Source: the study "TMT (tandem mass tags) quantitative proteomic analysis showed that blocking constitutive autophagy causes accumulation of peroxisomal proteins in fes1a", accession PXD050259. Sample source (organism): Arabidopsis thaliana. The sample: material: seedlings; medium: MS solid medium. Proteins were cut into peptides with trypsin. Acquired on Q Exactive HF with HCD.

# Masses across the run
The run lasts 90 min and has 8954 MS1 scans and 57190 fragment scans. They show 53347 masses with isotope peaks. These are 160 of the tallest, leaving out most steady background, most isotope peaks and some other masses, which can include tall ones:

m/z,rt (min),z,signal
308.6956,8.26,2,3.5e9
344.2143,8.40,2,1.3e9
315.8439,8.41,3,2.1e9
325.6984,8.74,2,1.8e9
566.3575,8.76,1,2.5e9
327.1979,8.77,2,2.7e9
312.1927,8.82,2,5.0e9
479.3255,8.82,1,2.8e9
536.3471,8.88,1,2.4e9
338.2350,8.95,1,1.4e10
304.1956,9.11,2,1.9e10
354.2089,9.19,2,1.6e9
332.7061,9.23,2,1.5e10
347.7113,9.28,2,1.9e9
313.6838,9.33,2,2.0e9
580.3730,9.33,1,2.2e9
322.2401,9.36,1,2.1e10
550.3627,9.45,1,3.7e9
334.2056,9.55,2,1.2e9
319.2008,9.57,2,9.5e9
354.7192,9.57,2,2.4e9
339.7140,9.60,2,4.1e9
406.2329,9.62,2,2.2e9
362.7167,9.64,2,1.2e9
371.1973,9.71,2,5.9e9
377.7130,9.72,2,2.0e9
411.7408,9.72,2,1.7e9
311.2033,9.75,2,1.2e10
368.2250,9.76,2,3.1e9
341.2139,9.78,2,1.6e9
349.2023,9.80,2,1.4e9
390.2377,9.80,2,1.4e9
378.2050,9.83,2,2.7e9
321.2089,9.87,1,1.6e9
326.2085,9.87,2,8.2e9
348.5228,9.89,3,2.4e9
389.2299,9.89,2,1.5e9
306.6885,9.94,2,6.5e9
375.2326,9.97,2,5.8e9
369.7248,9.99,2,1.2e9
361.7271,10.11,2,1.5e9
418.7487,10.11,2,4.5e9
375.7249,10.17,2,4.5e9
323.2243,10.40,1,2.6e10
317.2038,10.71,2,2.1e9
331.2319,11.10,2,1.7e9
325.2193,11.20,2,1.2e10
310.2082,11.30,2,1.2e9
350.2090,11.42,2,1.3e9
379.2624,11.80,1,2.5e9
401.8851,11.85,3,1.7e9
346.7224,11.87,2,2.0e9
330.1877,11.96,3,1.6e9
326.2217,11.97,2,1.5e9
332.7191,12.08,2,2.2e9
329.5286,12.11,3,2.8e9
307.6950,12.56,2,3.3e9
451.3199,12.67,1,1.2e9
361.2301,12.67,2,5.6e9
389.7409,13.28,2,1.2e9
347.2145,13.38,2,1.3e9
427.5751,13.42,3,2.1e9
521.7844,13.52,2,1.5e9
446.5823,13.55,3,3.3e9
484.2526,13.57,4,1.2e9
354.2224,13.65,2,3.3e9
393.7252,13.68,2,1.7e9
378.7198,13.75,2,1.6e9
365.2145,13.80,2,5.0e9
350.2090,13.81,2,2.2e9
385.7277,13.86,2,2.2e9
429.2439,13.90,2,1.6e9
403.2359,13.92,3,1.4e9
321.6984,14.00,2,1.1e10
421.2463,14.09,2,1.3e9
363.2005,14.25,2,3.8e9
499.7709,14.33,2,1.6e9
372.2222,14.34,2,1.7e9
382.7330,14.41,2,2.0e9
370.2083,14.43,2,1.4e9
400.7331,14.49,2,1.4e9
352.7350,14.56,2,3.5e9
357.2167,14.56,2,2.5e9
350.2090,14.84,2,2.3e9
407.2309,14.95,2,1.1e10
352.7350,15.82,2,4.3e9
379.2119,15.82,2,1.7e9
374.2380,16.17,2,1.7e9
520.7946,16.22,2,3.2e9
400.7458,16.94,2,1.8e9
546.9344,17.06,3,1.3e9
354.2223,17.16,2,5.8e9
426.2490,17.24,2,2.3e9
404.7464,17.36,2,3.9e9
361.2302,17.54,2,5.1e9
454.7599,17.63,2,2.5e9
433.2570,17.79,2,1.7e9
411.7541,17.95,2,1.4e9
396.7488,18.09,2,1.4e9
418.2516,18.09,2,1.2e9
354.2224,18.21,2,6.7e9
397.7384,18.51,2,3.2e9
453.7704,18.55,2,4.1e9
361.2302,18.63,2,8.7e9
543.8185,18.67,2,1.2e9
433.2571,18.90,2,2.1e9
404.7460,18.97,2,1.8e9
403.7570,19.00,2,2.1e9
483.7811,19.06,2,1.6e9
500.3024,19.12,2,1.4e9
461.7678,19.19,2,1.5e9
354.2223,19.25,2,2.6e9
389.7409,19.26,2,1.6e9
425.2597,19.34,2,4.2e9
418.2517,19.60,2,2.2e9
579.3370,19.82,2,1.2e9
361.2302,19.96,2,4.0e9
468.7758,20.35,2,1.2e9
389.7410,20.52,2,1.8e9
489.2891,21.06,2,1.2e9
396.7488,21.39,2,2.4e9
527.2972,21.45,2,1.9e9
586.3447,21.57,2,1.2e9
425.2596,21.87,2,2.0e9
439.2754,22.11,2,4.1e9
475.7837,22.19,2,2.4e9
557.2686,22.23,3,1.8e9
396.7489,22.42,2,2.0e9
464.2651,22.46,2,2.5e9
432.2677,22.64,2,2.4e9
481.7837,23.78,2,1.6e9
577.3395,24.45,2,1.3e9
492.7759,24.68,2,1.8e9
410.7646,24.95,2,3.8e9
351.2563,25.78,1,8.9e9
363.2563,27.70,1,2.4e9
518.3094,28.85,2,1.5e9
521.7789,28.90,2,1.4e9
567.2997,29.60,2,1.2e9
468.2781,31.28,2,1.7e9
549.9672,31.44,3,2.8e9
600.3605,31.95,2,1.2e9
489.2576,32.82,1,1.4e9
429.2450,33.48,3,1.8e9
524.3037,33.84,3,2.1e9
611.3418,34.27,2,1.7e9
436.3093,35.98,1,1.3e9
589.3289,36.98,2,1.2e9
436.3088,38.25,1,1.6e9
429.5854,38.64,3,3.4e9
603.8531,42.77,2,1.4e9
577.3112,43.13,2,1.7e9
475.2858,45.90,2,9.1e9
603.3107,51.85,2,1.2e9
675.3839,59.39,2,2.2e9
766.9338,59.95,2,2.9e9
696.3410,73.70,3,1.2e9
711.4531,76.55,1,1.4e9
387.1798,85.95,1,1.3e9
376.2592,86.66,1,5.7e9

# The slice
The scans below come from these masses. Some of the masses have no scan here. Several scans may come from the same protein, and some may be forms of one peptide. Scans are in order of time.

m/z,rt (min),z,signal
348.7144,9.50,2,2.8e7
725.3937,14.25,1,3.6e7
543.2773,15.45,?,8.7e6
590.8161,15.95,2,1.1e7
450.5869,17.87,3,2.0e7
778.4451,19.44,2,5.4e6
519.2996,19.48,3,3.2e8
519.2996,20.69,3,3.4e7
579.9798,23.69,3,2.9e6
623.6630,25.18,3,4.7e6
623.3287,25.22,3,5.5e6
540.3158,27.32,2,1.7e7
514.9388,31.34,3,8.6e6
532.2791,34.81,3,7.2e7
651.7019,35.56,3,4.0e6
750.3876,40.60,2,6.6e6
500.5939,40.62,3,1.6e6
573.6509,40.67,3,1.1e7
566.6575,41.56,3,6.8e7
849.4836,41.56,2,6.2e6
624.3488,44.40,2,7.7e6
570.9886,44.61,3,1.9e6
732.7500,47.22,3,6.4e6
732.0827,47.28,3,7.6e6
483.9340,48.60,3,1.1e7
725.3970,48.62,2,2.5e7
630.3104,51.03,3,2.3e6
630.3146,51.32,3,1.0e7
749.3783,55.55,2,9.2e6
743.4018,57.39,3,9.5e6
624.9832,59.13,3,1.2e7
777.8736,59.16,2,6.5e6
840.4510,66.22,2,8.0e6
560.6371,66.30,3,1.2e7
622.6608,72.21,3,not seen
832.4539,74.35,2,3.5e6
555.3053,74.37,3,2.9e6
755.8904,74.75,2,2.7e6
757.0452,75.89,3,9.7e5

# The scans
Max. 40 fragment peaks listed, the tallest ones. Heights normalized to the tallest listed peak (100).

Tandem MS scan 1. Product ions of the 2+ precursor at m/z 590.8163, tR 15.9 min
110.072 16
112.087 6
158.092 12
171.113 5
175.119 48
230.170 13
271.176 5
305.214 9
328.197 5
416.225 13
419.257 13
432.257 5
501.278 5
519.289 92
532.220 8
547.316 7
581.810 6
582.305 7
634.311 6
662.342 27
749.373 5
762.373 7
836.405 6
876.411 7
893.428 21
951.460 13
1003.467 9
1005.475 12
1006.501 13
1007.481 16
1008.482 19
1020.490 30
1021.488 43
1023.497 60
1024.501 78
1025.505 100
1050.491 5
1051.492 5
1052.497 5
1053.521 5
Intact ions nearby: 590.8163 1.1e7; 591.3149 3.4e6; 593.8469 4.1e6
ID: [TMTpro]-NQDSSGIR
Chance of being right: 99%
From: Ubiquitin-conjugating enzyme E2 27 (UBC27, Q9FI61)
Assigned peaks: y1+ at 175.119; y4+ at 432.257; y5+ at 519.289; y6+ at 634.311; y7+ at 762.373; b1+ at 419.257; b2+ at 547.316; b3+ at 662.342; b4+ at 749.373; b5+ at 836.405; b6+ at 893.428; y1-NH3+ at 158.092; y2-NH3+ at 271.176; y3-NH3+ at 328.197; y5-H2O+ at 501.278; p-H2O++ at 581.810; p-NH3++ at 582.305; immonium R-NH3 at 112.087; whole tag at 305.214

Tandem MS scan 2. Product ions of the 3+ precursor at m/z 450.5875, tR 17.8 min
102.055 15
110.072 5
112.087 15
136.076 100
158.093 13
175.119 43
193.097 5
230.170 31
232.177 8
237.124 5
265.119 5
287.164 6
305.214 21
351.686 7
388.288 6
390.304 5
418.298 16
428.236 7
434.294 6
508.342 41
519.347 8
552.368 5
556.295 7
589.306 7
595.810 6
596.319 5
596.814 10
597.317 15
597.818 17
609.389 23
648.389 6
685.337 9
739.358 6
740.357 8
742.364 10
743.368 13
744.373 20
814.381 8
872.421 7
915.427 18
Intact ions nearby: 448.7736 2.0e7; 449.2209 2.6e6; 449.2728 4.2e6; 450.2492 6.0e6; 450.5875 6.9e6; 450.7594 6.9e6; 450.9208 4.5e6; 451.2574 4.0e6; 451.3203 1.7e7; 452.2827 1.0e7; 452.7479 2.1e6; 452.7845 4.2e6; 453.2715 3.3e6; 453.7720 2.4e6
ID: [TMTpro]-LTEEQNRR
Chance of being right: 99%
From: hypothetical protein (AT9943_LOCUS7035, A0A7G2E9Y2)
Assigned peaks: y1+ at 175.119; y4++ at 287.164; y5++ at 351.686; b1+ at 418.298; b2+ at 519.347; b3+ at 648.389; y1-NH3+ at 158.093; y3-NH3+ at 428.236; y4-NH3+ at 556.295; y5-NH3+ at 685.337; y6-NH3+ at 814.381; y7-NH3+ at 915.427; a1+ at 390.304; immonium E at 102.055; immonium R-NH3 at 112.087; whole tag at 305.214

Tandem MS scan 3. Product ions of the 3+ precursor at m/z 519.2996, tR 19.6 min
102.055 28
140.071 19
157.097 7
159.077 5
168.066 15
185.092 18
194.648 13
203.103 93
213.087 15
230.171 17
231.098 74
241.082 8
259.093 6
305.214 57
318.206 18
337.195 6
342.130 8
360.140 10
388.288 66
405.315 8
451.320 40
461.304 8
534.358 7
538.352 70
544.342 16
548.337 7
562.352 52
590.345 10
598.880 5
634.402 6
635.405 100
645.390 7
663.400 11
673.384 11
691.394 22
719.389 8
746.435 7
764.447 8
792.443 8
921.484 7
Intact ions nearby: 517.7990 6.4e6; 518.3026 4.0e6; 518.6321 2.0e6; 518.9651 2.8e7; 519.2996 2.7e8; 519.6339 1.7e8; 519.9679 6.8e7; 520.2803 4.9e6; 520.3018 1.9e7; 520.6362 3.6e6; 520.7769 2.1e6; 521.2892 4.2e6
ID: TEEK[TMTpro]EPSK[TMTpro]
Chance of being right: 99%
From: Ribulose bisphosphate carboxylase/oxygenase activase, chloroplastic (At2g39730, A0A178VW63)
Assigned peaks: y1+ at 451.320; y2+ at 538.352; y3+ at 635.405; y3++ at 318.206; y4+ at 764.447; y5++ at 598.880; y6++ at 663.400; b2+ at 231.098; b3+ at 360.140; b4+ at 792.443; b5+ at 921.484; y4-H2O+ at 746.435; b2-H2O+ at 213.087; b3-H2O+ at 342.130; a2+ at 203.103; PS-CO internal at 157.097; PS internal at 185.092; EE-H2O internal at 241.082; EE internal at 259.093; EK[TMTpro]-CO internal at 534.358; EK[TMTpro]-H2O internal at 544.342; EK[TMTpro] internal at 562.352; EEK[TMTpro]-H2O internal at 673.384; EEK[TMTpro] internal at 691.394; immonium E at 102.055; whole tag at 305.214

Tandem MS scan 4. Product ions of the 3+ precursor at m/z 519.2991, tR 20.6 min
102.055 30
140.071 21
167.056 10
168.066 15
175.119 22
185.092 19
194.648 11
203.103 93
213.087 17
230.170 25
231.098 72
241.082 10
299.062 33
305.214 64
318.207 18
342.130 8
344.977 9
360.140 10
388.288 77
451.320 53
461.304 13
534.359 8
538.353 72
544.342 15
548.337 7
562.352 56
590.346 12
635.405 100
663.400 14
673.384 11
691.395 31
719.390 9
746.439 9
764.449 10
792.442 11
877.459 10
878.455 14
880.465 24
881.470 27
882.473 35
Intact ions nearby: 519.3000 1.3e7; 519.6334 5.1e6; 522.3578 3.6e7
The same precursor as scan 3. The peaks in common include scan 3's b3+, b4+, y1+, y2+, y3+, y3++, y4+ and y6++.
ID: TEEK[TMTpro]EPSK[TMTpro]
Chance of being right: 99%
From: Ribulose bisphosphate carboxylase/oxygenase activase, chloroplastic (At2g39730, A0A178VW63)
Assigned peaks: y1+ at 451.320; y2+ at 538.353; y3+ at 635.405; y3++ at 318.207; y4+ at 764.449; y6++ at 663.400; b2+ at 231.098; b3+ at 360.140; b4+ at 792.442; y4-H2O+ at 746.439; b2-H2O+ at 213.087; b3-H2O+ at 342.130; a2+ at 203.103; PS internal at 185.092; EK[TMTpro]-CO internal at 534.359; EK[TMTpro]-H2O internal at 544.342; EK[TMTpro] internal at 562.352; EEK[TMTpro]-H2O internal at 673.384; EEK[TMTpro] internal at 691.395; immonium E at 102.055; whole tag at 305.214

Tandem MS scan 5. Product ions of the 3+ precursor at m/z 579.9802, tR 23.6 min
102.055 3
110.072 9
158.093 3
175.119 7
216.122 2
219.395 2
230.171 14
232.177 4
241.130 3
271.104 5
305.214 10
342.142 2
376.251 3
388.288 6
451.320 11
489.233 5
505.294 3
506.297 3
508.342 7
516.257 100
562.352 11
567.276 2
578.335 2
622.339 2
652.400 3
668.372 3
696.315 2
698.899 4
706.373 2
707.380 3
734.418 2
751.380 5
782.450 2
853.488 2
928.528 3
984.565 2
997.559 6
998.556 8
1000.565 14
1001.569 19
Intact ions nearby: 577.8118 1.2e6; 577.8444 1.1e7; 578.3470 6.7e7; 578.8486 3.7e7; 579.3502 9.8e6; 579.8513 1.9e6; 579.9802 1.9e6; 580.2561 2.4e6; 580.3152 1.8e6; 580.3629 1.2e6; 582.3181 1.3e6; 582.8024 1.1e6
ID: [TMTpro]-TSEEVNK[TMTpro]AHD
Chance of being right: 70%
Lower-ranked matches: something else - 30%
From: Signal peptide peptidase (SPP, O81062), if the peptide is right
Assigned peaks: y2+ at 271.104; y3+ at 342.142; b3+ at 622.339; b4+ at 751.380; b7++ at 698.899; b8++ at 734.418; immonium E at 102.055; immonium H at 110.072; whole tag at 305.214

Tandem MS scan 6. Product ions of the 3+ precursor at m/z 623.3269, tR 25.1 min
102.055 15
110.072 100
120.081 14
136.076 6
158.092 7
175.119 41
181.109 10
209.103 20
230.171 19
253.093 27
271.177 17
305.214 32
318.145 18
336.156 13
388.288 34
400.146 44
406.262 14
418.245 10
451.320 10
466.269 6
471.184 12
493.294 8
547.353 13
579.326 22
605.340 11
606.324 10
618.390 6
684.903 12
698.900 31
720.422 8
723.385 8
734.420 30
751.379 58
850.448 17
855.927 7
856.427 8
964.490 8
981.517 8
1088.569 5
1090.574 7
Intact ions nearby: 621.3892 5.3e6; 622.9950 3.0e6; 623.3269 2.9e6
ID: [TMTpro]-TSEEVNK[TMTpro]AHDE as its M+1 isotope
Chance of being right: 99%
From: Signal peptide peptidase (SPP, O81062)
Assigned peaks: y3+ at 400.146; y4+ at 471.184; b1+ at 406.262; b2+ at 493.294; b4+ at 751.379; b5+ at 850.448; b6+ at 964.490; b7++ at 698.900; b8++ at 734.420; a4+ at 723.385; AH-CO internal at 181.109; AH internal at 209.103; HD internal at 253.093; NK[TMTpro] internal at 547.353; NK[TMTpro]A internal at 618.390; immonium E at 102.055; immonium H at 110.072; whole tag at 305.214

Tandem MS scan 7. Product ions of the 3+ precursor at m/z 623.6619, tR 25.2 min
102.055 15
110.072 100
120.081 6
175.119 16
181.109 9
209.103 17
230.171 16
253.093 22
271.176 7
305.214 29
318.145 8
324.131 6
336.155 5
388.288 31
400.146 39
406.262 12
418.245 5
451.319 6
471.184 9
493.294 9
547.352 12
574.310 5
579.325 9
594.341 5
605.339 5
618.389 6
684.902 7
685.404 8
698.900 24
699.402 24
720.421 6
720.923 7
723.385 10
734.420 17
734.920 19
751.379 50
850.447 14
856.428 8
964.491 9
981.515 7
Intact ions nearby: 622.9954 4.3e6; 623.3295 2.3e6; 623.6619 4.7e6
ID: [TMTpro]-TSEEVNK[TMTpro]AHDE as its M+2 isotope
Chance of being right: 99%
From: Signal peptide peptidase (SPP, O81062)
Assigned peaks: y3+ at 400.146; y4+ at 471.184; b1+ at 406.262; b2+ at 493.294; b4+ at 751.379; b5+ at 850.447; b6+ at 964.491; b7++ at 698.900; b8++ at 734.420; a3+ at 594.341; a4+ at 723.385; AH-CO internal at 181.109; AH internal at 209.103; HD internal at 253.093; AHD internal at 324.131; NK[TMTpro] internal at 547.352; NK[TMTpro]A internal at 618.389; immonium E at 102.055; immonium H at 110.072; whole tag at 305.214; b7++ M+1 at 699.402; b8++ M+1 at 734.920

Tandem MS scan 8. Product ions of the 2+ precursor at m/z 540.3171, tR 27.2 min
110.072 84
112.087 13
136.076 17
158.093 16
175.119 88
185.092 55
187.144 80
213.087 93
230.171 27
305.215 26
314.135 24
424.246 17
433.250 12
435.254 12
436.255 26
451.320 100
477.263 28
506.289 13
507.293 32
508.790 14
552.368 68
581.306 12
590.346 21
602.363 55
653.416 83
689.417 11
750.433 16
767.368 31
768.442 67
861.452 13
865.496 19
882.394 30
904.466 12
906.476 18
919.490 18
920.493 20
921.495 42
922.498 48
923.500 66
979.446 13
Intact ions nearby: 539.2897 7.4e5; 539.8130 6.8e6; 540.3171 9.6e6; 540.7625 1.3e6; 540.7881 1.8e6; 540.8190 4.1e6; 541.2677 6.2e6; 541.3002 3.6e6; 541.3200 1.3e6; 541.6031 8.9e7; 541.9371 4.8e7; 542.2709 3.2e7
ID: [TMTpro]-GDIVTNR as its M+1 isotope
Chance of being right: 98%
From: Magnesium-chelatase subunit ChlI-1, chloroplastic (CHLI1, P16127)
Assigned peaks: y1+ at 175.119; y5+ at 602.363; b2+ at 477.263; b3+ at 590.346; b4+ at 689.417; y1-NH3+ at 158.093; immonium R-NH3 at 112.087; whole tag at 305.215

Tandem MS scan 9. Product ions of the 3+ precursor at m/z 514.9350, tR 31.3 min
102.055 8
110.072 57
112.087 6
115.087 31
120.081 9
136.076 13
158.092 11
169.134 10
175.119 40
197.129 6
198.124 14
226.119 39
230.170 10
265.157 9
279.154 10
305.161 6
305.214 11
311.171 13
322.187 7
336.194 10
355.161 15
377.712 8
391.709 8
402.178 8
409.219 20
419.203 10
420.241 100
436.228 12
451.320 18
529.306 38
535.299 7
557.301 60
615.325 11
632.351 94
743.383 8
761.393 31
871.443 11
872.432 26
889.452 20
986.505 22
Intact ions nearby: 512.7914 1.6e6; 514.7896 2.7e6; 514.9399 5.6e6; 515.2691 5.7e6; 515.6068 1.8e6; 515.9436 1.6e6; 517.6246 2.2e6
ID: [TMTpro]-DHPQEPVNFR
Chance of being right: 90%
From: Ent-kaurene oxidase, chloroplastic (KO, Q93ZB2)
Assigned peaks: y1+ at 175.119; y2+ at 322.187; y3+ at 436.228; y4+ at 535.299; y5+ at 632.351; y6+ at 761.393; y7+ at 889.452; y8+ at 986.505; b1+ at 420.241; b2+ at 557.301; b2++ at 279.154; b4++ at 391.709; y1-NH3+ at 158.092; y2-NH3+ at 305.161; y3-NH3+ at 419.203; y5-NH3+ at 615.325; y6-H2O+ at 743.383; y7-H2O+ at 871.443; y7-NH3+ at 872.432; a2+ at 529.306; PV-CO internal at 169.134; PV internal at 197.129; PQ-CO internal at 198.124; PQ internal at 226.119; PVN internal at 311.171; PQE internal at 355.161; immonium E at 102.055; immonium H at 110.072; immonium R-NH3 at 112.087; immonium F at 120.081; whole tag at 305.214

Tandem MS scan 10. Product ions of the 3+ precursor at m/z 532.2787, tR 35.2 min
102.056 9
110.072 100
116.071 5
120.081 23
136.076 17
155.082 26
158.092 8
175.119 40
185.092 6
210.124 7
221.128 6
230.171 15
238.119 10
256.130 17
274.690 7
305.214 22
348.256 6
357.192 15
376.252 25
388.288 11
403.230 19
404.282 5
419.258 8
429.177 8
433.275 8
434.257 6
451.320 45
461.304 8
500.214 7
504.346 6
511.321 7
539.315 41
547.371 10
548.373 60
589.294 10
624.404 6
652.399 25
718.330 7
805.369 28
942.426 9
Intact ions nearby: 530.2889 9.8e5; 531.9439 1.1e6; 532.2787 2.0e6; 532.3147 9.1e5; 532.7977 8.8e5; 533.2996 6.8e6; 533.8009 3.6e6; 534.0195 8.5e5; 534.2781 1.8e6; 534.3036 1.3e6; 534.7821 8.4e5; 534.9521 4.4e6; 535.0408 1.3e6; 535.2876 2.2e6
ID: [TMTpro]-AYLHSEADVER as its M+1 isotope
Chance of being right: 99%
From: Magnesium protoporphyrin IX methyltransferase, chloroplastic (CHLM, Q9SW18)
Assigned peaks: y1+ at 175.119; y3+ at 403.230; y5+ at 589.294; y6+ at 718.330; y7+ at 805.369; y8+ at 942.426; b1+ at 376.252; b2+ at 539.315; b3+ at 652.399; y1-NH3+ at 158.092; a1+ at 348.256; a2+ at 511.321; a3+ at 624.404; immonium E at 102.056; immonium H at 110.072; immonium Y at 136.076; whole tag at 305.214

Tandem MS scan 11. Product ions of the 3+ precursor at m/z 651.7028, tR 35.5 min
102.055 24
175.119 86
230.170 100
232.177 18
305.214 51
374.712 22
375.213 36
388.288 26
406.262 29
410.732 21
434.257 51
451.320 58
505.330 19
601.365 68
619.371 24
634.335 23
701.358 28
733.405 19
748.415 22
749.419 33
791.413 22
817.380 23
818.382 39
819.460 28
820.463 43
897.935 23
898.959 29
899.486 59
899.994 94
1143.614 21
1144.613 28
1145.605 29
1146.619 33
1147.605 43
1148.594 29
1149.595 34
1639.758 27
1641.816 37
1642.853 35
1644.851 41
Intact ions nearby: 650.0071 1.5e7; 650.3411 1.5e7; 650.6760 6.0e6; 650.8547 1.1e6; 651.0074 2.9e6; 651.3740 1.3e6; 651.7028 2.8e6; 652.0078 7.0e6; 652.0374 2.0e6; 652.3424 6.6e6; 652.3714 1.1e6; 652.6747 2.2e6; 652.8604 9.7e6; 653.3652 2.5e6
ID: [TMTpro]-AEEVGGGDK[TMTpro]EVVR
Chance of being right: 50%
Lower-ranked matches: something else - 50%
From: Magnesium protoporphyrin IX methyltransferase, chloroplastic (CHLM, Q9SW18), if the peptide is right
Assigned peaks: y1+ at 175.119; b3+ at 634.335; b4+ at 733.405; immonium E at 102.055; whole tag at 305.214

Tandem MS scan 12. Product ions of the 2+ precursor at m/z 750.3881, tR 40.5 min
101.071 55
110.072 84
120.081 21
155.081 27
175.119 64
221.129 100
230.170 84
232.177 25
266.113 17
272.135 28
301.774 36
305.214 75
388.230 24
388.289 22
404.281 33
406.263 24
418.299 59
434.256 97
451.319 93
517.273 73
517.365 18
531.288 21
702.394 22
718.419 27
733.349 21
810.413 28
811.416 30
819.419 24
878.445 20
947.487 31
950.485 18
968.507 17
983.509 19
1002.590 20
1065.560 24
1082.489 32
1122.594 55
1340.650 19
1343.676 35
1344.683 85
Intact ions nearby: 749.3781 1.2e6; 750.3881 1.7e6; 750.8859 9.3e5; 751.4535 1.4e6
ID: [TMTpro]-IYGETDEVNR
Chance of being right: 99%
From: Magnesium protoporphyrin IX methyltransferase, chloroplastic (CHLM, Q9SW18)
Assigned peaks: y1+ at 175.119; y3+ at 388.230; y4+ at 517.273; y6+ at 733.349; y9+ at 1082.489; b1+ at 418.299; b6+ at 983.509; y2-NH3+ at 272.135; whole tag at 305.214

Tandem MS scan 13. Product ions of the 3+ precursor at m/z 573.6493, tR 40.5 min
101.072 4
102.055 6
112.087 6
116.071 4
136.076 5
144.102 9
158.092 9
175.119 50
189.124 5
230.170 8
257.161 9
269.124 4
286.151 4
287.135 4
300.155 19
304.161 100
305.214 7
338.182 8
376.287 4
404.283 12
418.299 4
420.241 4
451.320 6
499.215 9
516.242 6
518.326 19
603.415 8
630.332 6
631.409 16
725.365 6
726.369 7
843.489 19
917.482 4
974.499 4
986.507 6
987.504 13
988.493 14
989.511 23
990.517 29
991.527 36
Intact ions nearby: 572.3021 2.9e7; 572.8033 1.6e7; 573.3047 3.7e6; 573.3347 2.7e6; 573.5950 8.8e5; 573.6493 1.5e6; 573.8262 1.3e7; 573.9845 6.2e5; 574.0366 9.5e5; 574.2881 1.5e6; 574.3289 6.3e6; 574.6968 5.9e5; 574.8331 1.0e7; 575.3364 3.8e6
ID: [TMTpro]-IATEEQIQAQQR
Chance of being right: 90%
From: hypothetical protein (AT9943_LOCUS7035, A0A7G2E9Y2)
Assigned peaks: y1+ at 175.119; y5+ at 630.332; b1+ at 418.299; y1-NH3+ at 158.092; y2-NH3+ at 286.151; immonium Q at 101.072; immonium E at 102.055; immonium R-NH3 at 112.087; whole tag at 305.214

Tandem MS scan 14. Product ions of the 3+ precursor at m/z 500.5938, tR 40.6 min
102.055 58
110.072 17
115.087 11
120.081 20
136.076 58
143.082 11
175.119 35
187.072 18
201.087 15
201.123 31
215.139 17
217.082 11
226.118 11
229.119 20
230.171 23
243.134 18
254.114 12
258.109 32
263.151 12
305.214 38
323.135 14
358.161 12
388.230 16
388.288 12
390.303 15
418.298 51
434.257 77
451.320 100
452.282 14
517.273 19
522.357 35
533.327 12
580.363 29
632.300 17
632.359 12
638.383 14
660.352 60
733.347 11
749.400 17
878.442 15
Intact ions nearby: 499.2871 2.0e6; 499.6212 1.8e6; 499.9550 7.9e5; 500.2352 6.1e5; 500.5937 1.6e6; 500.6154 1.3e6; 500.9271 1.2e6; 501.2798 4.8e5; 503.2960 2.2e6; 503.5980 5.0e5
Same neutral mass as scan 12, at another charge and at about the same time. The peaks in common include scan 12's b1+, y1+, y3+, y4+ and y6+.
ID: [TMTpro]-IYGETDEVNR
Chance of being right: 99%
From: Magnesium protoporphyrin IX methyltransferase, chloroplastic (CHLM, Q9SW18)
Assigned peaks: y1+ at 175.119; y3+ at 388.230; y4+ at 517.273; y5+ at 632.300; y6+ at 733.347; b1+ at 418.298; b3+ at 638.383; a1+ at 390.303; immonium E at 102.055; immonium Y at 136.076; whole tag at 305.214

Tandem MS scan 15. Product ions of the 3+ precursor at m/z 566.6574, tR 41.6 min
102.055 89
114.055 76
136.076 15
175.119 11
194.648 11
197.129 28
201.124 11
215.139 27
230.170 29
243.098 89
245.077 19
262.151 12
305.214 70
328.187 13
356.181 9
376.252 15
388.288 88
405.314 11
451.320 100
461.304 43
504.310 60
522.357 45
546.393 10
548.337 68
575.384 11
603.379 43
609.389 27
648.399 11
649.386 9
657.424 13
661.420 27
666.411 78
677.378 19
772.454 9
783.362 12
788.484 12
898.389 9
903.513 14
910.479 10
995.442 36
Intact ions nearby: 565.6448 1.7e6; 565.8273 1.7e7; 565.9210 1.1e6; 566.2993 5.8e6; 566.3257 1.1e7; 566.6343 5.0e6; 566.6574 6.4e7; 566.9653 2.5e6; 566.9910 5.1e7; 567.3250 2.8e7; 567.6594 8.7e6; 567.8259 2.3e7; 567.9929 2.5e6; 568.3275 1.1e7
ID: [Acetyl]-AEIK[TMTpro]DEGSAK[TMTpro]
Chance of being right: 99%
From: Soluble inorganic pyrophosphatase 2 (PPA2, P21216)
Assigned peaks: y1+ at 451.320; y2+ at 522.357; y3+ at 609.389; y4+ at 666.411; y6+ at 910.479; b1+ at 114.055; b2+ at 243.098; b3+ at 356.181; b4+ at 788.484; b5+ at 903.513; y4-H2O+ at 648.399; y4-NH3+ at 649.386; a3+ at 328.187; IK[TMTpro]D internal at 661.420; K[TMTpro]DE internal at 677.378; immonium E at 102.055; whole tag at 305.214
Probable second peptide in the scan: [TMTpro]-AQVVPDQYTESR, charge 3, m/z 566.30; its peaks: y1+ at 175.119; y2+ at 262.151; b2+ at 504.310; b3+ at 603.379; y6+ at 783.362; y7+ at 898.389; y8+ at 995.442

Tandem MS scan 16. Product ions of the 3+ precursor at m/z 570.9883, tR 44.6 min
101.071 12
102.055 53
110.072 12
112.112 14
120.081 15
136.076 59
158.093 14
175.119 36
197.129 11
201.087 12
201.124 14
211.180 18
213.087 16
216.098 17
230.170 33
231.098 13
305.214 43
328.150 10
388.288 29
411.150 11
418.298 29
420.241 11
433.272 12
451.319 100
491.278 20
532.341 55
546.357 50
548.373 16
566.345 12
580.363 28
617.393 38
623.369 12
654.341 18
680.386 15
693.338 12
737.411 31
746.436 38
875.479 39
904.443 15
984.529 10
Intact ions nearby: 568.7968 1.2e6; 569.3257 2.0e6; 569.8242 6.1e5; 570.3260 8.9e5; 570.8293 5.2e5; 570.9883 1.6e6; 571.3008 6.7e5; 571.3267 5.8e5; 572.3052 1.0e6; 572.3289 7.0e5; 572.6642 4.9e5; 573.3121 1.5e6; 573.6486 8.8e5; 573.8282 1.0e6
ID: [TMTpro]-LQAEEVGGGDK[TMTpro]
Chance of being right: 99%
From: Magnesium protoporphyrin IX methyltransferase, chloroplastic (CHLM, Q9SW18)
Assigned peaks: y1+ at 451.319; y2+ at 566.345; y3+ at 623.369; y4+ at 680.386; y5+ at 737.411; b1+ at 418.298; b2+ at 546.357; b3+ at 617.393; b4+ at 746.436; b5+ at 875.479; immonium Q at 101.071; immonium E at 102.055; whole tag at 305.214

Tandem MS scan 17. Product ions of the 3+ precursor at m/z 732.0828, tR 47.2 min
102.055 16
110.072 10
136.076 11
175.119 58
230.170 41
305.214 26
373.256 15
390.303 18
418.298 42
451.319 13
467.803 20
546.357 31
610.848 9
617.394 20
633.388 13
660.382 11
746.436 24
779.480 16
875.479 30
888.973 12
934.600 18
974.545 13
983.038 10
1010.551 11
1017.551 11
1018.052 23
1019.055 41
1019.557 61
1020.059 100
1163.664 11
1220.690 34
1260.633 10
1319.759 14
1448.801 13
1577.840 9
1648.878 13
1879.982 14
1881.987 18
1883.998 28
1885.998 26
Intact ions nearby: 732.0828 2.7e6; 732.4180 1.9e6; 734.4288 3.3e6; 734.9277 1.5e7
Relative to scan 16, the neutral mass is about 483.28 Da heavier. The peaks in common include scan 16's b1+, b2+, b3+, b4+ and b5+. Shifted by that mass: that scan's y1+ to 934.600 (y5+ here), y4+ to 1163.664 (y8+ here), y5+ to 1220.690 (y9+ here).
ID: [TMTpro]-LQAEEVGGGDK[TMTpro]EVVR
Chance of being right: 99%
From: Magnesium protoporphyrin IX methyltransferase, chloroplastic (CHLM, Q9SW18)
Assigned peaks: y1+ at 175.119; y3+ at 373.256; y5+ at 934.600; y5++ at 467.803; y8+ at 1163.664; y9+ at 1220.690; y9++ at 610.848; y10+ at 1319.759; y10++ at 660.382; y11+ at 1448.801; y12+ at 1577.840; y13+ at 1648.878; y14++ at 888.973; b1+ at 418.298; b2+ at 546.357; b3+ at 617.394; b4+ at 746.436; b5+ at 875.479; b6+ at 974.545; b10+ at 1260.633; a1+ at 390.303; immonium E at 102.055; whole tag at 305.214

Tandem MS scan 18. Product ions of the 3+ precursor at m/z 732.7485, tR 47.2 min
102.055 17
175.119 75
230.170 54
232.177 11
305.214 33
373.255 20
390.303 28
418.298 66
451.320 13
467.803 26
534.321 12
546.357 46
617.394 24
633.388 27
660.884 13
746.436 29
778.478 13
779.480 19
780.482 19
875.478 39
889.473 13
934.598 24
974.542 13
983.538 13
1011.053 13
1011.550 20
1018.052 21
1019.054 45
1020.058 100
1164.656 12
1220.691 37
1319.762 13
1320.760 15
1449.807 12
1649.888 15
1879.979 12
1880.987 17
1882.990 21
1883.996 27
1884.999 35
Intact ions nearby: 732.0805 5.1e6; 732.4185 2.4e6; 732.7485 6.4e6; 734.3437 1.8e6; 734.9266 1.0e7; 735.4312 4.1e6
ID: [TMTpro]-LQAEEVGGGDK[TMTpro]EVVR as its M+2 isotope
Chance of being right: 99%
From: Magnesium protoporphyrin IX methyltransferase, chloroplastic (CHLM, Q9SW18)
Assigned peaks: y1+ at 175.119; y3+ at 373.255; y5+ at 934.598; y5++ at 467.803; y9+ at 1220.691; y10+ at 1319.762; b1+ at 418.298; b2+ at 546.357; b3+ at 617.394; b4+ at 746.436; b5+ at 875.478; b6+ at 974.542; a1+ at 390.303; immonium E at 102.055; whole tag at 305.214; y10+ M+1 at 1320.760

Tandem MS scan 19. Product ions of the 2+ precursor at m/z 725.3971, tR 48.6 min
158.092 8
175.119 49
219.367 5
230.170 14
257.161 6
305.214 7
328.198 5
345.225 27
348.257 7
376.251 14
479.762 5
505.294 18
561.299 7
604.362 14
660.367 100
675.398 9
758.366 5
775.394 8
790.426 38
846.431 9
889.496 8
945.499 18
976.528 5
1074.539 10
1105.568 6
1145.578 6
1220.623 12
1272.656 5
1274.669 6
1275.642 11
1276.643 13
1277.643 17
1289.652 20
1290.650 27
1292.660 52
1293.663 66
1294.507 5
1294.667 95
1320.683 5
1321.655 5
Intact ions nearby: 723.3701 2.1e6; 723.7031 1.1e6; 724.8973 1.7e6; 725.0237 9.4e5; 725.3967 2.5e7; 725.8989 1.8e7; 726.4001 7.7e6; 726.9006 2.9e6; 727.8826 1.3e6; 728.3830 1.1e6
ID: [TMTpro]-AEVADVSEAVR
Chance of being right: 99%
From: Plastidial pyruvate kinase 1, chloroplastic (PKP1, Q9LIK0)
Assigned peaks: y1+ at 175.119; y3+ at 345.225; y5+ at 561.299; y6+ at 660.367; y7+ at 775.394; y8+ at 846.431; y9+ at 945.499; y10+ at 1074.539; b1+ at 376.251; b2+ at 505.294; b3+ at 604.362; b4+ at 675.398; b5+ at 790.426; b6+ at 889.496; b7+ at 976.528; b8+ at 1105.568; y1-NH3+ at 158.092; y2-NH3+ at 257.161; y3-NH3+ at 328.198; y7-NH3+ at 758.366; a1+ at 348.257; whole tag at 305.214

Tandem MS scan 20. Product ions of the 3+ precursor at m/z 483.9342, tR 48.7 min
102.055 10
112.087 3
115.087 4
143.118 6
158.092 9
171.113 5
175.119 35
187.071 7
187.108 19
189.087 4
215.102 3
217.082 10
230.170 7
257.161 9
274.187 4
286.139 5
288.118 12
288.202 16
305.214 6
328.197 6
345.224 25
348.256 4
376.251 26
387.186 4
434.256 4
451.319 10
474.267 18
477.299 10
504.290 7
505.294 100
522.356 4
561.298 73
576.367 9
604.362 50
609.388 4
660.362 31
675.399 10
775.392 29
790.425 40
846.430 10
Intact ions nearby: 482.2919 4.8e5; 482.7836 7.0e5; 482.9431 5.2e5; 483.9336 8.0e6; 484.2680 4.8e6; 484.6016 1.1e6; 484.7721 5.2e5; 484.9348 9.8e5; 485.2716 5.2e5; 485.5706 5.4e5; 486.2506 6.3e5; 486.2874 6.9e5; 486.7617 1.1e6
Same neutral mass as scan 19, in a different charge state and at about the same time. Recurring here: that scan's b4+, b5+, y1+, y3+, y5+, y6+, y7+ and y8+.
ID: [TMTpro]-AEVADVSEAVR
Chance of being right: 99%
From: Plastidial pyruvate kinase 1, chloroplastic (PKP1, Q9LIK0)
Assigned peaks: y1+ at 175.119; y2+ at 274.187; y3+ at 345.224; y4+ at 474.267; y5+ at 561.298; y6+ at 660.362; y7+ at 775.392; y8+ at 846.430; b1+ at 376.251; b2+ at 505.294; b3+ at 604.362; b4+ at 675.399; b5+ at 790.425; y1-NH3+ at 158.092; y2-NH3+ at 257.161; y3-NH3+ at 328.197; a1+ at 348.256; a2+ at 477.299; a3+ at 576.367; VA-CO internal at 143.118; VA internal at 171.113; AD internal at 187.071; VS internal at 187.108; SE-CO internal at 189.087; DV internal at 215.102; SE internal at 217.082; VAD internal at 286.139; SEA internal at 288.118; VSEA internal at 387.186; immonium E at 102.055; immonium R-NH3 at 112.087; whole tag at 305.214

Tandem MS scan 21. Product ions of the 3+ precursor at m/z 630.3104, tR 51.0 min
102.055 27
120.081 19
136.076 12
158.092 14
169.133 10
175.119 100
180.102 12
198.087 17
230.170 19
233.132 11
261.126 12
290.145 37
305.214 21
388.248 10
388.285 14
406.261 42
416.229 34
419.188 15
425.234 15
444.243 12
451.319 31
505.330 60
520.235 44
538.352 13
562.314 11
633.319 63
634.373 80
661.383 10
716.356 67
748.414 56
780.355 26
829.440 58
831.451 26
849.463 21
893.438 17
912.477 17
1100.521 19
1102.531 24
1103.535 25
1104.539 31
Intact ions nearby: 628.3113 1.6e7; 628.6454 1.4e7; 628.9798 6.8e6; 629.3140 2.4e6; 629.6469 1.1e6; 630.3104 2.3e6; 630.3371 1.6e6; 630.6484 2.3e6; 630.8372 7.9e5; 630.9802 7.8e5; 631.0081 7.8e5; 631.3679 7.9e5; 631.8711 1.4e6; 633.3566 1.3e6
ID: [TMTpro]-TVENTM[Oxidation]LM[Oxidation]LTEDR
Chance of being right: 90%
From: Magnesium protoporphyrin IX methyltransferase, chloroplastic (CHLM, Q9SW18)
Assigned peaks: y1+ at 175.119; y2+ at 290.145; y3+ at 419.188; y4+ at 520.235; y5+ at 633.319; y6+ at 780.355; y7+ at 893.438; b1+ at 406.261; b2+ at 505.330; b3+ at 634.373; b4+ at 748.414; b5+ at 849.463; y1-NH3+ at 158.092; y6-CH4SO+ at 716.356; y7-CH4SO+ at 829.440; b5-H2O+ at 831.451; M[Oxidation]L-CO internal at 233.132; M[Oxidation]L internal at 261.126; immonium E at 102.055; whole tag at 305.214

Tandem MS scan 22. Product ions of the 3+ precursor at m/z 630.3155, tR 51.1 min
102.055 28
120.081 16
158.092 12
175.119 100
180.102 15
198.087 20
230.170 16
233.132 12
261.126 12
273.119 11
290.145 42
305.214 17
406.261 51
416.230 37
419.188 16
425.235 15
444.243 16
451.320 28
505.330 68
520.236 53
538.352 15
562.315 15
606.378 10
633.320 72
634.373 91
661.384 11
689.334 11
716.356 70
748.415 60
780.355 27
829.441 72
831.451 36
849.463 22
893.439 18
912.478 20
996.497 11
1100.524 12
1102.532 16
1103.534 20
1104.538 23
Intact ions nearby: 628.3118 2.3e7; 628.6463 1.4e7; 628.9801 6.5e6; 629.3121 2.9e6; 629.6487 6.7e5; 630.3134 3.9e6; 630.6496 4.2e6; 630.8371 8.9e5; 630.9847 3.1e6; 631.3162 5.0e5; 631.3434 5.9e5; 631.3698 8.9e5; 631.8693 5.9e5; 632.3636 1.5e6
Same precursor as scan 21 and at about the same time. Recurring here: scan 21's b5+, y1+, y2+, y3+, y4+, y5+, y6+ and y7+.
ID: [TMTpro]-TVENTM[Oxidation]LM[Oxidation]LTEDR
Chance of being right: 99%
From: Magnesium protoporphyrin IX methyltransferase, chloroplastic (CHLM, Q9SW18)
Assigned peaks: y1+ at 175.119; y2+ at 290.145; y3+ at 419.188; y4+ at 520.236; y5+ at 633.320; y6+ at 780.355; y7+ at 893.439; b1+ at 406.261; b2+ at 505.330; b3+ at 634.373; b4+ at 748.415; b5+ at 849.463; b6+ at 996.497; y1-NH3+ at 158.092; y2-NH3+ at 273.119; y6-CH4SO+ at 716.356; y7-CH4SO+ at 829.441; b5-H2O+ at 831.451; a3+ at 606.378; M[Oxidation]L-CO internal at 233.132; M[Oxidation]L internal at 261.126; immonium E at 102.055; whole tag at 305.214

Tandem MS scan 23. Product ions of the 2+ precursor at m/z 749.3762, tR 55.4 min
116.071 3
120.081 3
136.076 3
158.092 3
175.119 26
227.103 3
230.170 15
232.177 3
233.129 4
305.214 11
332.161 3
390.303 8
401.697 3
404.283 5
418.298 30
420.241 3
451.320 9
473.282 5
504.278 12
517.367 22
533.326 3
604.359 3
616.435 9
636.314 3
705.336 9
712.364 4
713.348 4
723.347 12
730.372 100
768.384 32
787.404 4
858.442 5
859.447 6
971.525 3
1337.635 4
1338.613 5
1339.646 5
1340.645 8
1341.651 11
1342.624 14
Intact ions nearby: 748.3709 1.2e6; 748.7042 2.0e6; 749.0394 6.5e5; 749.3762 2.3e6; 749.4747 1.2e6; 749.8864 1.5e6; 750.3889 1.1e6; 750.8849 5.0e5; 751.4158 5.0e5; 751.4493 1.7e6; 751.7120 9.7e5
ID: [TMTpro]-GSGFDPESLER
Chance of being right: 90%
From: hypothetical protein (AT9943_LOCUS7035, A0A7G2E9Y2)
Assigned peaks: y1+ at 175.119; y4+ at 504.278; y6+ at 730.372; b5+ at 768.384; y1-NH3+ at 158.092; y6-H2O+ at 712.364; y6-NH3+ at 713.348; PE internal at 227.103; immonium F at 120.081; whole tag at 305.214
Probable second peptide in the scan: [TMTpro]-DESSPYAAM[Oxidation]LAAQDVAQR, charge 3, m/z 748.37; its peaks: y4+ at 473.282; b3+ at 636.314; b4+ at 723.347; y7+ at 787.404; y8+ at 858.442; y9+ at 971.525

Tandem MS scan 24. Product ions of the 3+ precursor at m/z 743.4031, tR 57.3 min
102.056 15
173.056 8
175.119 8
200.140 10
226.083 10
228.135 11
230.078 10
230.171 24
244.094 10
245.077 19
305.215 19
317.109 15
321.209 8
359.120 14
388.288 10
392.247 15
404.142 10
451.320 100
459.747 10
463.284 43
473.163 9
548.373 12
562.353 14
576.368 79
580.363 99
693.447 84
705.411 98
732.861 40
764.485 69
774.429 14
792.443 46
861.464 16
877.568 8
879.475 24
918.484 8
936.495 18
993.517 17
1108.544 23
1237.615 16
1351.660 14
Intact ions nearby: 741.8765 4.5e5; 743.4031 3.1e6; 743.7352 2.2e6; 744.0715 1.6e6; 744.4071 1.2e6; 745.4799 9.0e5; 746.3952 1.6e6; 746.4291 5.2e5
ID: [TMTpro]-SAIESSGGDENLALEK[TMTpro]
Chance of being right: 99%
From: Ubiquitin-conjugating enzyme E2 27 (UBC27, Q9FI61)
Assigned peaks: y1+ at 451.320; y2+ at 580.363; y3+ at 693.447; y4+ at 764.485; y5+ at 877.568; b1+ at 392.247; b2+ at 463.284; b3+ at 576.368; b4+ at 705.411; b5+ at 792.443; b6+ at 879.475; b7+ at 936.495; b8+ at 993.517; b9+ at 1108.544; y2-H2O+ at 562.353; b5-H2O+ at 774.429; b6-H2O+ at 861.464; b7-H2O+ at 918.484; a3+ at 548.373; GD internal at 173.056; NL-CO internal at 200.140; EN-H2O internal at 226.083; NL internal at 228.135; GGD internal at 230.078; EN internal at 244.094; DE internal at 245.077; SGGD internal at 317.109; DEN internal at 359.120; immonium E at 102.056; whole tag at 305.215

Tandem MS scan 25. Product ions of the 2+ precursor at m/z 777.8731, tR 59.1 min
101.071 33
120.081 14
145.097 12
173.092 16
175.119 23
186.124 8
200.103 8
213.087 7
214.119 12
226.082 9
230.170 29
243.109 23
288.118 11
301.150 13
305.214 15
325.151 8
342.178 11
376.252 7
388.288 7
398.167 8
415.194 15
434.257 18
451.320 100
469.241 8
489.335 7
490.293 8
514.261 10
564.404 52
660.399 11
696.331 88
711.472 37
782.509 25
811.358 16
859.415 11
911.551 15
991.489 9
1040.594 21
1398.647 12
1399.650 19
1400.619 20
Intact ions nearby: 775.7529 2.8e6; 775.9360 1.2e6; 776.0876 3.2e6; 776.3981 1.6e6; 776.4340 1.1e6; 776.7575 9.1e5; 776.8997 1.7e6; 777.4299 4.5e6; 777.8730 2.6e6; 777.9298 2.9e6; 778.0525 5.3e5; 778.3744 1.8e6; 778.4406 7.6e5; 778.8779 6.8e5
ID: [TMTpro]-EYFN[Deamidated]STGFER
Chance of being right: 70%
Lower-ranked matches: something else - 30%
From: Magnesium protoporphyrin IX methyltransferase, chloroplastic (CHLM, Q9SW18), if the peptide is right
Assigned peaks: y1+ at 175.119; y6+ at 696.331; y7+ at 811.358; b1+ at 434.257; b4+ at 859.415; immonium F at 120.081; whole tag at 305.214

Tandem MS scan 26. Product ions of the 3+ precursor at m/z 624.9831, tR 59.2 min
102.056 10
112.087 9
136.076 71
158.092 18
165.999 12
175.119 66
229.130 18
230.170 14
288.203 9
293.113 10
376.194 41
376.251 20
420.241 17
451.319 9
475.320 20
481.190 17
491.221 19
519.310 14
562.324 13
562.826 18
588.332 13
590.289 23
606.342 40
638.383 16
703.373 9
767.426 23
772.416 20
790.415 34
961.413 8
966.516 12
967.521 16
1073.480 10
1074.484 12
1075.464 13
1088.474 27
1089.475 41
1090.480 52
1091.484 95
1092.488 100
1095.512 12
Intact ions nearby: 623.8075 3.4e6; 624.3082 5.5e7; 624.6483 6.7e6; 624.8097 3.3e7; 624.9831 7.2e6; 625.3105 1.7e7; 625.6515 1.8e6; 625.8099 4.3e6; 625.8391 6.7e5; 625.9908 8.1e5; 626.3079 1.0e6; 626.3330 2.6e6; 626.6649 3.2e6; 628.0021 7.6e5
ID: [TMTpro]-DVSPSYESLVDGSGR as its M+1 isotope
Chance of being right: 90%
Assigned peaks: y1+ at 175.119; y4+ at 376.194; y5+ at 491.221; y6+ at 590.289; y7+ at 703.373; b1+ at 420.241; b2+ at 519.310; b3+ at 606.342; y1-NH3+ at 158.092; b3-H2O+ at 588.332; b5-H2O+ at 772.416; immonium E at 102.056; immonium R-NH3 at 112.087; immonium Y at 136.076

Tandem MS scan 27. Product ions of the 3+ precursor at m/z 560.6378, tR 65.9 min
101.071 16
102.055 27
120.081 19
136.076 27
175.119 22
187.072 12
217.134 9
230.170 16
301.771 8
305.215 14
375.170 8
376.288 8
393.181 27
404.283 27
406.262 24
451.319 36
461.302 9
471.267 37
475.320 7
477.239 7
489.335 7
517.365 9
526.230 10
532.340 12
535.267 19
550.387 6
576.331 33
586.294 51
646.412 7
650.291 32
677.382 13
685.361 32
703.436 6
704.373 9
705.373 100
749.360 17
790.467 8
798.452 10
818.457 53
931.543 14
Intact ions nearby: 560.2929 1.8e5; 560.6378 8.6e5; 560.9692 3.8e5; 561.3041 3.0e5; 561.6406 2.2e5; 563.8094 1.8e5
ID: [TMTpro]-VGDELLVDGGM[Oxidation]VR
Chance of being right: 99%
From: Plastidial pyruvate kinase 1, chloroplastic (PKP1, Q9LIK0)
Assigned peaks: y1+ at 175.119; y5+ at 535.267; y6+ at 650.291; y7+ at 749.360; b1+ at 404.283; b2+ at 461.302; b3+ at 576.331; b4+ at 705.373; b5+ at 818.457; b6+ at 931.543; y5-CH4SO+ at 471.267; y6-CH4SO+ at 586.294; y7-CH4SO+ at 685.361; a1+ at 376.288; a4+ at 677.382; a5+ at 790.467; immonium E at 102.055; whole tag at 305.215

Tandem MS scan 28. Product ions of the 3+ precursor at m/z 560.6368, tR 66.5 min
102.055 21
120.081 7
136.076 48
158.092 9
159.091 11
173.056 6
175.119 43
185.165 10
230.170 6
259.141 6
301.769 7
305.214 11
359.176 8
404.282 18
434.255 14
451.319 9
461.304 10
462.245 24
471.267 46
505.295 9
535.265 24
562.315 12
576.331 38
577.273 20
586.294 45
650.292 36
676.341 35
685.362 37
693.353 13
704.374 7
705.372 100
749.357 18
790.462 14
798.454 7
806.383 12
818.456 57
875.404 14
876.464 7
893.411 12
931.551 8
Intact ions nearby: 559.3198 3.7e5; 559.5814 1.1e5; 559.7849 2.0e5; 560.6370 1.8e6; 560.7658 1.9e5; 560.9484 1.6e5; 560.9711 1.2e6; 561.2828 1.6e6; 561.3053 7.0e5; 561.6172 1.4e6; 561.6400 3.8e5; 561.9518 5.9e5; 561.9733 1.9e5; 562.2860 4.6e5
Same precursor as scan 27. Recurring here: scan 27's b2+, b3+, b4+, b5+, y1+, y5+, y6+ and y7+.
ID: [TMTpro]-VGDELLVDGGM[Oxidation]VR
Chance of being right: 99%
From: Plastidial pyruvate kinase 1, chloroplastic (PKP1, Q9LIK0)
Assigned peaks: y1+ at 175.119; y5+ at 535.265; y6+ at 650.292; y7+ at 749.357; b1+ at 404.282; b2+ at 461.304; b3+ at 576.331; b4+ at 705.372; b5+ at 818.456; y1-NH3+ at 158.092; y5-CH4SO+ at 471.267; y6-CH4SO+ at 586.294; y7-CH4SO+ at 685.362; a5+ at 790.462; GD internal at 173.056; immonium E at 102.055; whole tag at 305.214

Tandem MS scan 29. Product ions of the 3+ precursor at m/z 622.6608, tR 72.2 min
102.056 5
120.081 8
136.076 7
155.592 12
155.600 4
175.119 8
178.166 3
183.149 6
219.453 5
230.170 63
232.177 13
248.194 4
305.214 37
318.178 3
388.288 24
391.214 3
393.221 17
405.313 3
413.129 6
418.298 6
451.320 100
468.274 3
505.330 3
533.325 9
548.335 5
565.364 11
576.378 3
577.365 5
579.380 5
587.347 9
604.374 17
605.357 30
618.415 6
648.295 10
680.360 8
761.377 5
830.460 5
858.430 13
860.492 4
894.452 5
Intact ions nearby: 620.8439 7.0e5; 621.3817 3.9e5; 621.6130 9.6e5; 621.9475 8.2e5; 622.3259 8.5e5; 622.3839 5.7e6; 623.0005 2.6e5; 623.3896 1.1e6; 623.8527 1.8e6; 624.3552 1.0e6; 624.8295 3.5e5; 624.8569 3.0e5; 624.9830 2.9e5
ID: [TMTpro]-IN[Deamidated]M[Oxidation]VDLPLGATEDR as its M+1 isotope
Chance of being right: 50%
Lower-ranked matches: something else - 50%
From: Magnesium-chelatase subunit ChlI-1, chloroplastic (CHLI1, P16127) (or a close relative), if the peptide is right
Assigned peaks: y1+ at 175.119; y6+ at 648.295; y7+ at 761.377; y8+ at 858.430; b1+ at 418.298; b2+ at 533.325; b3+ at 680.360; b5+ at 894.452; b5-CH4SO+ at 830.460; a2+ at 505.330; immonium E at 102.056; whole tag at 305.214

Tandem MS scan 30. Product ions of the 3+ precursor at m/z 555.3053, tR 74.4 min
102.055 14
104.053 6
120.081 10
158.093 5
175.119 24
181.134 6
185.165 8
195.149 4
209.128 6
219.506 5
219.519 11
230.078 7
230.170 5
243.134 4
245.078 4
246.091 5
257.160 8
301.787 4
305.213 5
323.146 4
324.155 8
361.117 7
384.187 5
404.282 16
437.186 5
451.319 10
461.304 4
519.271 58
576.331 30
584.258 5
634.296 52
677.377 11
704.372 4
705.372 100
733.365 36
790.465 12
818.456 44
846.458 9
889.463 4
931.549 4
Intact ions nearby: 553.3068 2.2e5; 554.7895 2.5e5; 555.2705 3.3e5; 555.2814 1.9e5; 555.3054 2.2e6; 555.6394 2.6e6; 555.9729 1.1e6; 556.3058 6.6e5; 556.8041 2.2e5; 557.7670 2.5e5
Relative to scan 28, the neutral mass is about 15.99 Da lighter. Shared peaks include scan 28's b1+, b2+, b3+, b4+, b5+ and y1+. Shifted by that mass: that scan's y5+ to 519.271, y6+ to 634.296, y7+ to 733.365.
ID: [TMTpro]-VGDELLVDGGMVR
Chance of being right: 99%
From: Plastidial pyruvate kinase 1, chloroplastic (PKP1, Q9LIK0)
Assigned peaks: y1+ at 175.119; y5+ at 519.271; y6+ at 634.296; y7+ at 733.365; b1+ at 404.282; b2+ at 461.304; b3+ at 576.331; b4+ at 705.372; b5+ at 818.456; b6+ at 931.549; y1-NH3+ at 158.093; y2-NH3+ at 257.160; a4+ at 677.377; a5+ at 790.465; DGG internal at 230.078; EL internal at 243.134; DE internal at 245.078; GGM internal at 246.091; DGGM internal at 361.117; immonium E at 102.055; immonium M at 104.053; whole tag at 305.213

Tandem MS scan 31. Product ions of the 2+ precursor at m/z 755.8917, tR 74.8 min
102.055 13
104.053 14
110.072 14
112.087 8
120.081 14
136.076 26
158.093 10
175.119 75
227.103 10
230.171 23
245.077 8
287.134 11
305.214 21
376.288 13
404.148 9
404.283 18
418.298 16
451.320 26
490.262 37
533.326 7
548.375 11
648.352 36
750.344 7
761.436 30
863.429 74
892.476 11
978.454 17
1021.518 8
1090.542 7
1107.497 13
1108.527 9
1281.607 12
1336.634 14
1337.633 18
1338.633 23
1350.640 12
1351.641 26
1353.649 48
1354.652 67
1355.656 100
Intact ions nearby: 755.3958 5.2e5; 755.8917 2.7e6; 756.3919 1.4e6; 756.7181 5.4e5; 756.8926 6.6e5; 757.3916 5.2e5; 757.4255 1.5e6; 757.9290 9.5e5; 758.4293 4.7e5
ID: [TMTpro]-VEDIMESVER
Chance of being right: 99%
From: Diaminopimelate decarboxylase 1, chloroplastic (LYSA1, Q949X7)
Assigned peaks: y1+ at 175.119; y4+ at 490.262; y6+ at 750.344; y7+ at 863.429; y8+ at 978.454; y9+ at 1107.497; b1+ at 404.283; b2+ at 533.326; b3+ at 648.352; b4+ at 761.436; b5+ at 892.476; b6+ at 1021.518; y1-NH3+ at 158.093; y2-NH3+ at 287.134; b7-H2O+ at 1090.542; a1+ at 376.288; ED internal at 245.077; immonium E at 102.055; immonium M at 104.053; immonium R-NH3 at 112.087; whole tag at 305.214

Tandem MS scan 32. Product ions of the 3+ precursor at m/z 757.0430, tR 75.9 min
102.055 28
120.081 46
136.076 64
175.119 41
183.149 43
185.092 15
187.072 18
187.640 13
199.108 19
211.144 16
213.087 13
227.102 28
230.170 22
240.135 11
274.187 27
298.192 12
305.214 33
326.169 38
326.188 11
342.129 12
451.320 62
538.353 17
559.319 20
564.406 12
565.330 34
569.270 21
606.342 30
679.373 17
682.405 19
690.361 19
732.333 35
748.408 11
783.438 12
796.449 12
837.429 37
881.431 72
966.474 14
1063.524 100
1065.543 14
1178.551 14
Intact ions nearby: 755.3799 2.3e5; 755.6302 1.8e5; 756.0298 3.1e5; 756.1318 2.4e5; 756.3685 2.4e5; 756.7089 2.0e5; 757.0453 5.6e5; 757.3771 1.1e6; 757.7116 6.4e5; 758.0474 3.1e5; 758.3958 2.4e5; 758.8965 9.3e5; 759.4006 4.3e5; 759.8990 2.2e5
ID: [TMTpro]-PYNSDPIDPEFMGVEVR
Chance of being right: 99%
From: Magnesium-chelatase subunit ChlI-1, chloroplastic (CHLI1, P16127)
Assigned peaks: y1+ at 175.119; y2+ at 274.187; y5+ at 559.319; y6+ at 690.361; y7+ at 837.429; y8+ at 966.474; y9+ at 1063.524; y10+ at 1178.551; b2+ at 565.330; b3+ at 679.373; b5+ at 881.431; PI-CO internal at 183.149; DP-CO internal at 185.092; PE-CO internal at 199.108; PI internal at 211.144; DP internal at 213.087; PE internal at 227.102; DPI internal at 326.169; DPE internal at 342.129; immonium E at 102.055; immonium F at 120.081; immonium Y at 136.076; whole tag at 305.214

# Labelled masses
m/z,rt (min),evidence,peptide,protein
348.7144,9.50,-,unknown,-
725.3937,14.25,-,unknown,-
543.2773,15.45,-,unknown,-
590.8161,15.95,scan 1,[TMTpro]-NQDSSGIR,UBC27
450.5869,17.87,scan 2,[TMTpro]-LTEEQNRR,hypothetical protein (A0A7G2E9Y2)
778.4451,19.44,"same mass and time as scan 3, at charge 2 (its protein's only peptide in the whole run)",TEEK[TMTpro]EPSK[TMTpro],"Ribulose bisphosphate carboxylase/oxygenase activase, chloroplastic (A0A178VW63) (rests on one peptide)"
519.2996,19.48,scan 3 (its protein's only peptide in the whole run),TEEK[TMTpro]EPSK[TMTpro],"Ribulose bisphosphate carboxylase/oxygenase activase, chloroplastic (A0A178VW63) (rests on one peptide)"
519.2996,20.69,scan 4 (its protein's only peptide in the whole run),TEEK[TMTpro]EPSK[TMTpro],"Ribulose bisphosphate carboxylase/oxygenase activase, chloroplastic (A0A178VW63) (rests on one peptide)"
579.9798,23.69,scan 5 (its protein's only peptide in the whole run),[TMTpro]-TSEEVNK[TMTpro]AHD (uncertain),"SPP, if the peptide is right (rests on one peptide)"
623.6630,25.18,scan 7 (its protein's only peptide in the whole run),[TMTpro]-TSEEVNK[TMTpro]AHDE as its M+2 isotope,SPP (rests on one peptide)
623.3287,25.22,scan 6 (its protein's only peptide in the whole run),[TMTpro]-TSEEVNK[TMTpro]AHDE as its M+1 isotope,SPP (rests on one peptide)
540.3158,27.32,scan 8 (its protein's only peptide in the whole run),[TMTpro]-GDIVTNR as its M+1 isotope,CHLI1 (rests on one peptide)
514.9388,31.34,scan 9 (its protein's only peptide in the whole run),[TMTpro]-DHPQEPVNFR,KO (rests on one peptide)
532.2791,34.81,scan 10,[TMTpro]-AYLHSEADVER as its M+1 isotope,CHLM
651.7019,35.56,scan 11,[TMTpro]-AEEVGGGDK[TMTpro]EVVR (only a guess),"CHLM, if the peptide is right"
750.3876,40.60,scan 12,[TMTpro]-IYGETDEVNR,CHLM
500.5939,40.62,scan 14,[TMTpro]-IYGETDEVNR,CHLM
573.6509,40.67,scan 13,[TMTpro]-IATEEQIQAQQR,hypothetical protein (A0A7G2E9Y2)
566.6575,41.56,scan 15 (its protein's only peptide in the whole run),[Acetyl]-AEIK[TMTpro]DEGSAK[TMTpro],PPA2 (rests on one peptide)
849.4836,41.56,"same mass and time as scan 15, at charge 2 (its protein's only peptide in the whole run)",[Acetyl]-AEIK[TMTpro]DEGSAK[TMTpro],PPA2 (rests on one peptide)
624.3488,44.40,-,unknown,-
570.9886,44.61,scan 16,[TMTpro]-LQAEEVGGGDK[TMTpro],CHLM
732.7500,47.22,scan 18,[TMTpro]-LQAEEVGGGDK[TMTpro]EVVR as its M+2 isotope,CHLM
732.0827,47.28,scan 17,[TMTpro]-LQAEEVGGGDK[TMTpro]EVVR,CHLM
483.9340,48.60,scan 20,[TMTpro]-AEVADVSEAVR,PKP1
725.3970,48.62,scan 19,[TMTpro]-AEVADVSEAVR,PKP1
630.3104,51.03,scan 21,[TMTpro]-TVENTM[Oxidation]LM[Oxidation]LTEDR,CHLM
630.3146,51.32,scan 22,[TMTpro]-TVENTM[Oxidation]LM[Oxidation]LTEDR,CHLM
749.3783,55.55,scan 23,[TMTpro]-GSGFDPESLER,hypothetical protein (A0A7G2E9Y2)
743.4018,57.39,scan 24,[TMTpro]-SAIESSGGDENLALEK[TMTpro],UBC27
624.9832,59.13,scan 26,[TMTpro]-DVSPSYESLVDGSGR as its M+1 isotope,-
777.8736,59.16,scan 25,[TMTpro]-EYFN[Deamidated]STGFER (uncertain),"CHLM, if the peptide is right"
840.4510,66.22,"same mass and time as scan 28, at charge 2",[TMTpro]-VGDELLVDGGM[Oxidation]VR,PKP1
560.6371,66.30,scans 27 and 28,[TMTpro]-VGDELLVDGGM[Oxidation]VR,PKP1
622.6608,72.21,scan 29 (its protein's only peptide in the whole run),[TMTpro]-IN[Deamidated]M[Oxidation]VDLPLGATEDR as its M+1 isotope (only a guess),"CHLI1 (or a close relative), if the peptide is right (rests on one peptide)"
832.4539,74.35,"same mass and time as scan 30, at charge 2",[TMTpro]-VGDELLVDGGMVR,PKP1
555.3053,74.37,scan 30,[TMTpro]-VGDELLVDGGMVR,PKP1
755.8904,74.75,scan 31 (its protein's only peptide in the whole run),[TMTpro]-VEDIMESVER,LYSA1 (rests on one peptide)
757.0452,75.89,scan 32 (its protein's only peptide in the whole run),[TMTpro]-PYNSDPIDPEFMGVEVR,CHLI1 (rests on one peptide)

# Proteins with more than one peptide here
- Scans 1 and 24: 2 peptides of Ubiquitin-conjugating enzyme E2 27 (UBC27, Q9FI61). These scans cover residues 17-24 and 173-188 of its 192 residues.
- Scans 2, 13 and 23: 3 peptides of hypothetical protein (AT9943_LOCUS7035, A0A7G2E9Y2). These scans cover residues 158-168, 282-293 and 324-331 of its 927 residues.
- Scans 8 and 32: 2 peptides of Magnesium-chelatase subunit ChlI-1, chloroplastic (CHLI1, P16127). These scans cover residues 146-162 and 364-370 of its 424 residues. Scan 29 may belong here too.
- Scans 10, 12, 14, 16, 17, 18, 21 and 22: 5 peptides of Magnesium protoporphyrin IX methyltransferase, chloroplastic (CHLM, Q9SW18). These scans cover residues 80-94, 108-117, 129-141 and 272-282 of its 312 residues. Scans 11 and 25 may belong here too.
- Scans 19, 20, 27, 28 and 30: 2 peptides of Plastidial pyruvate kinase 1, chloroplastic (PKP1, Q9LIK0). These scans cover residues 235-247 and 417-427 of its 596 residues.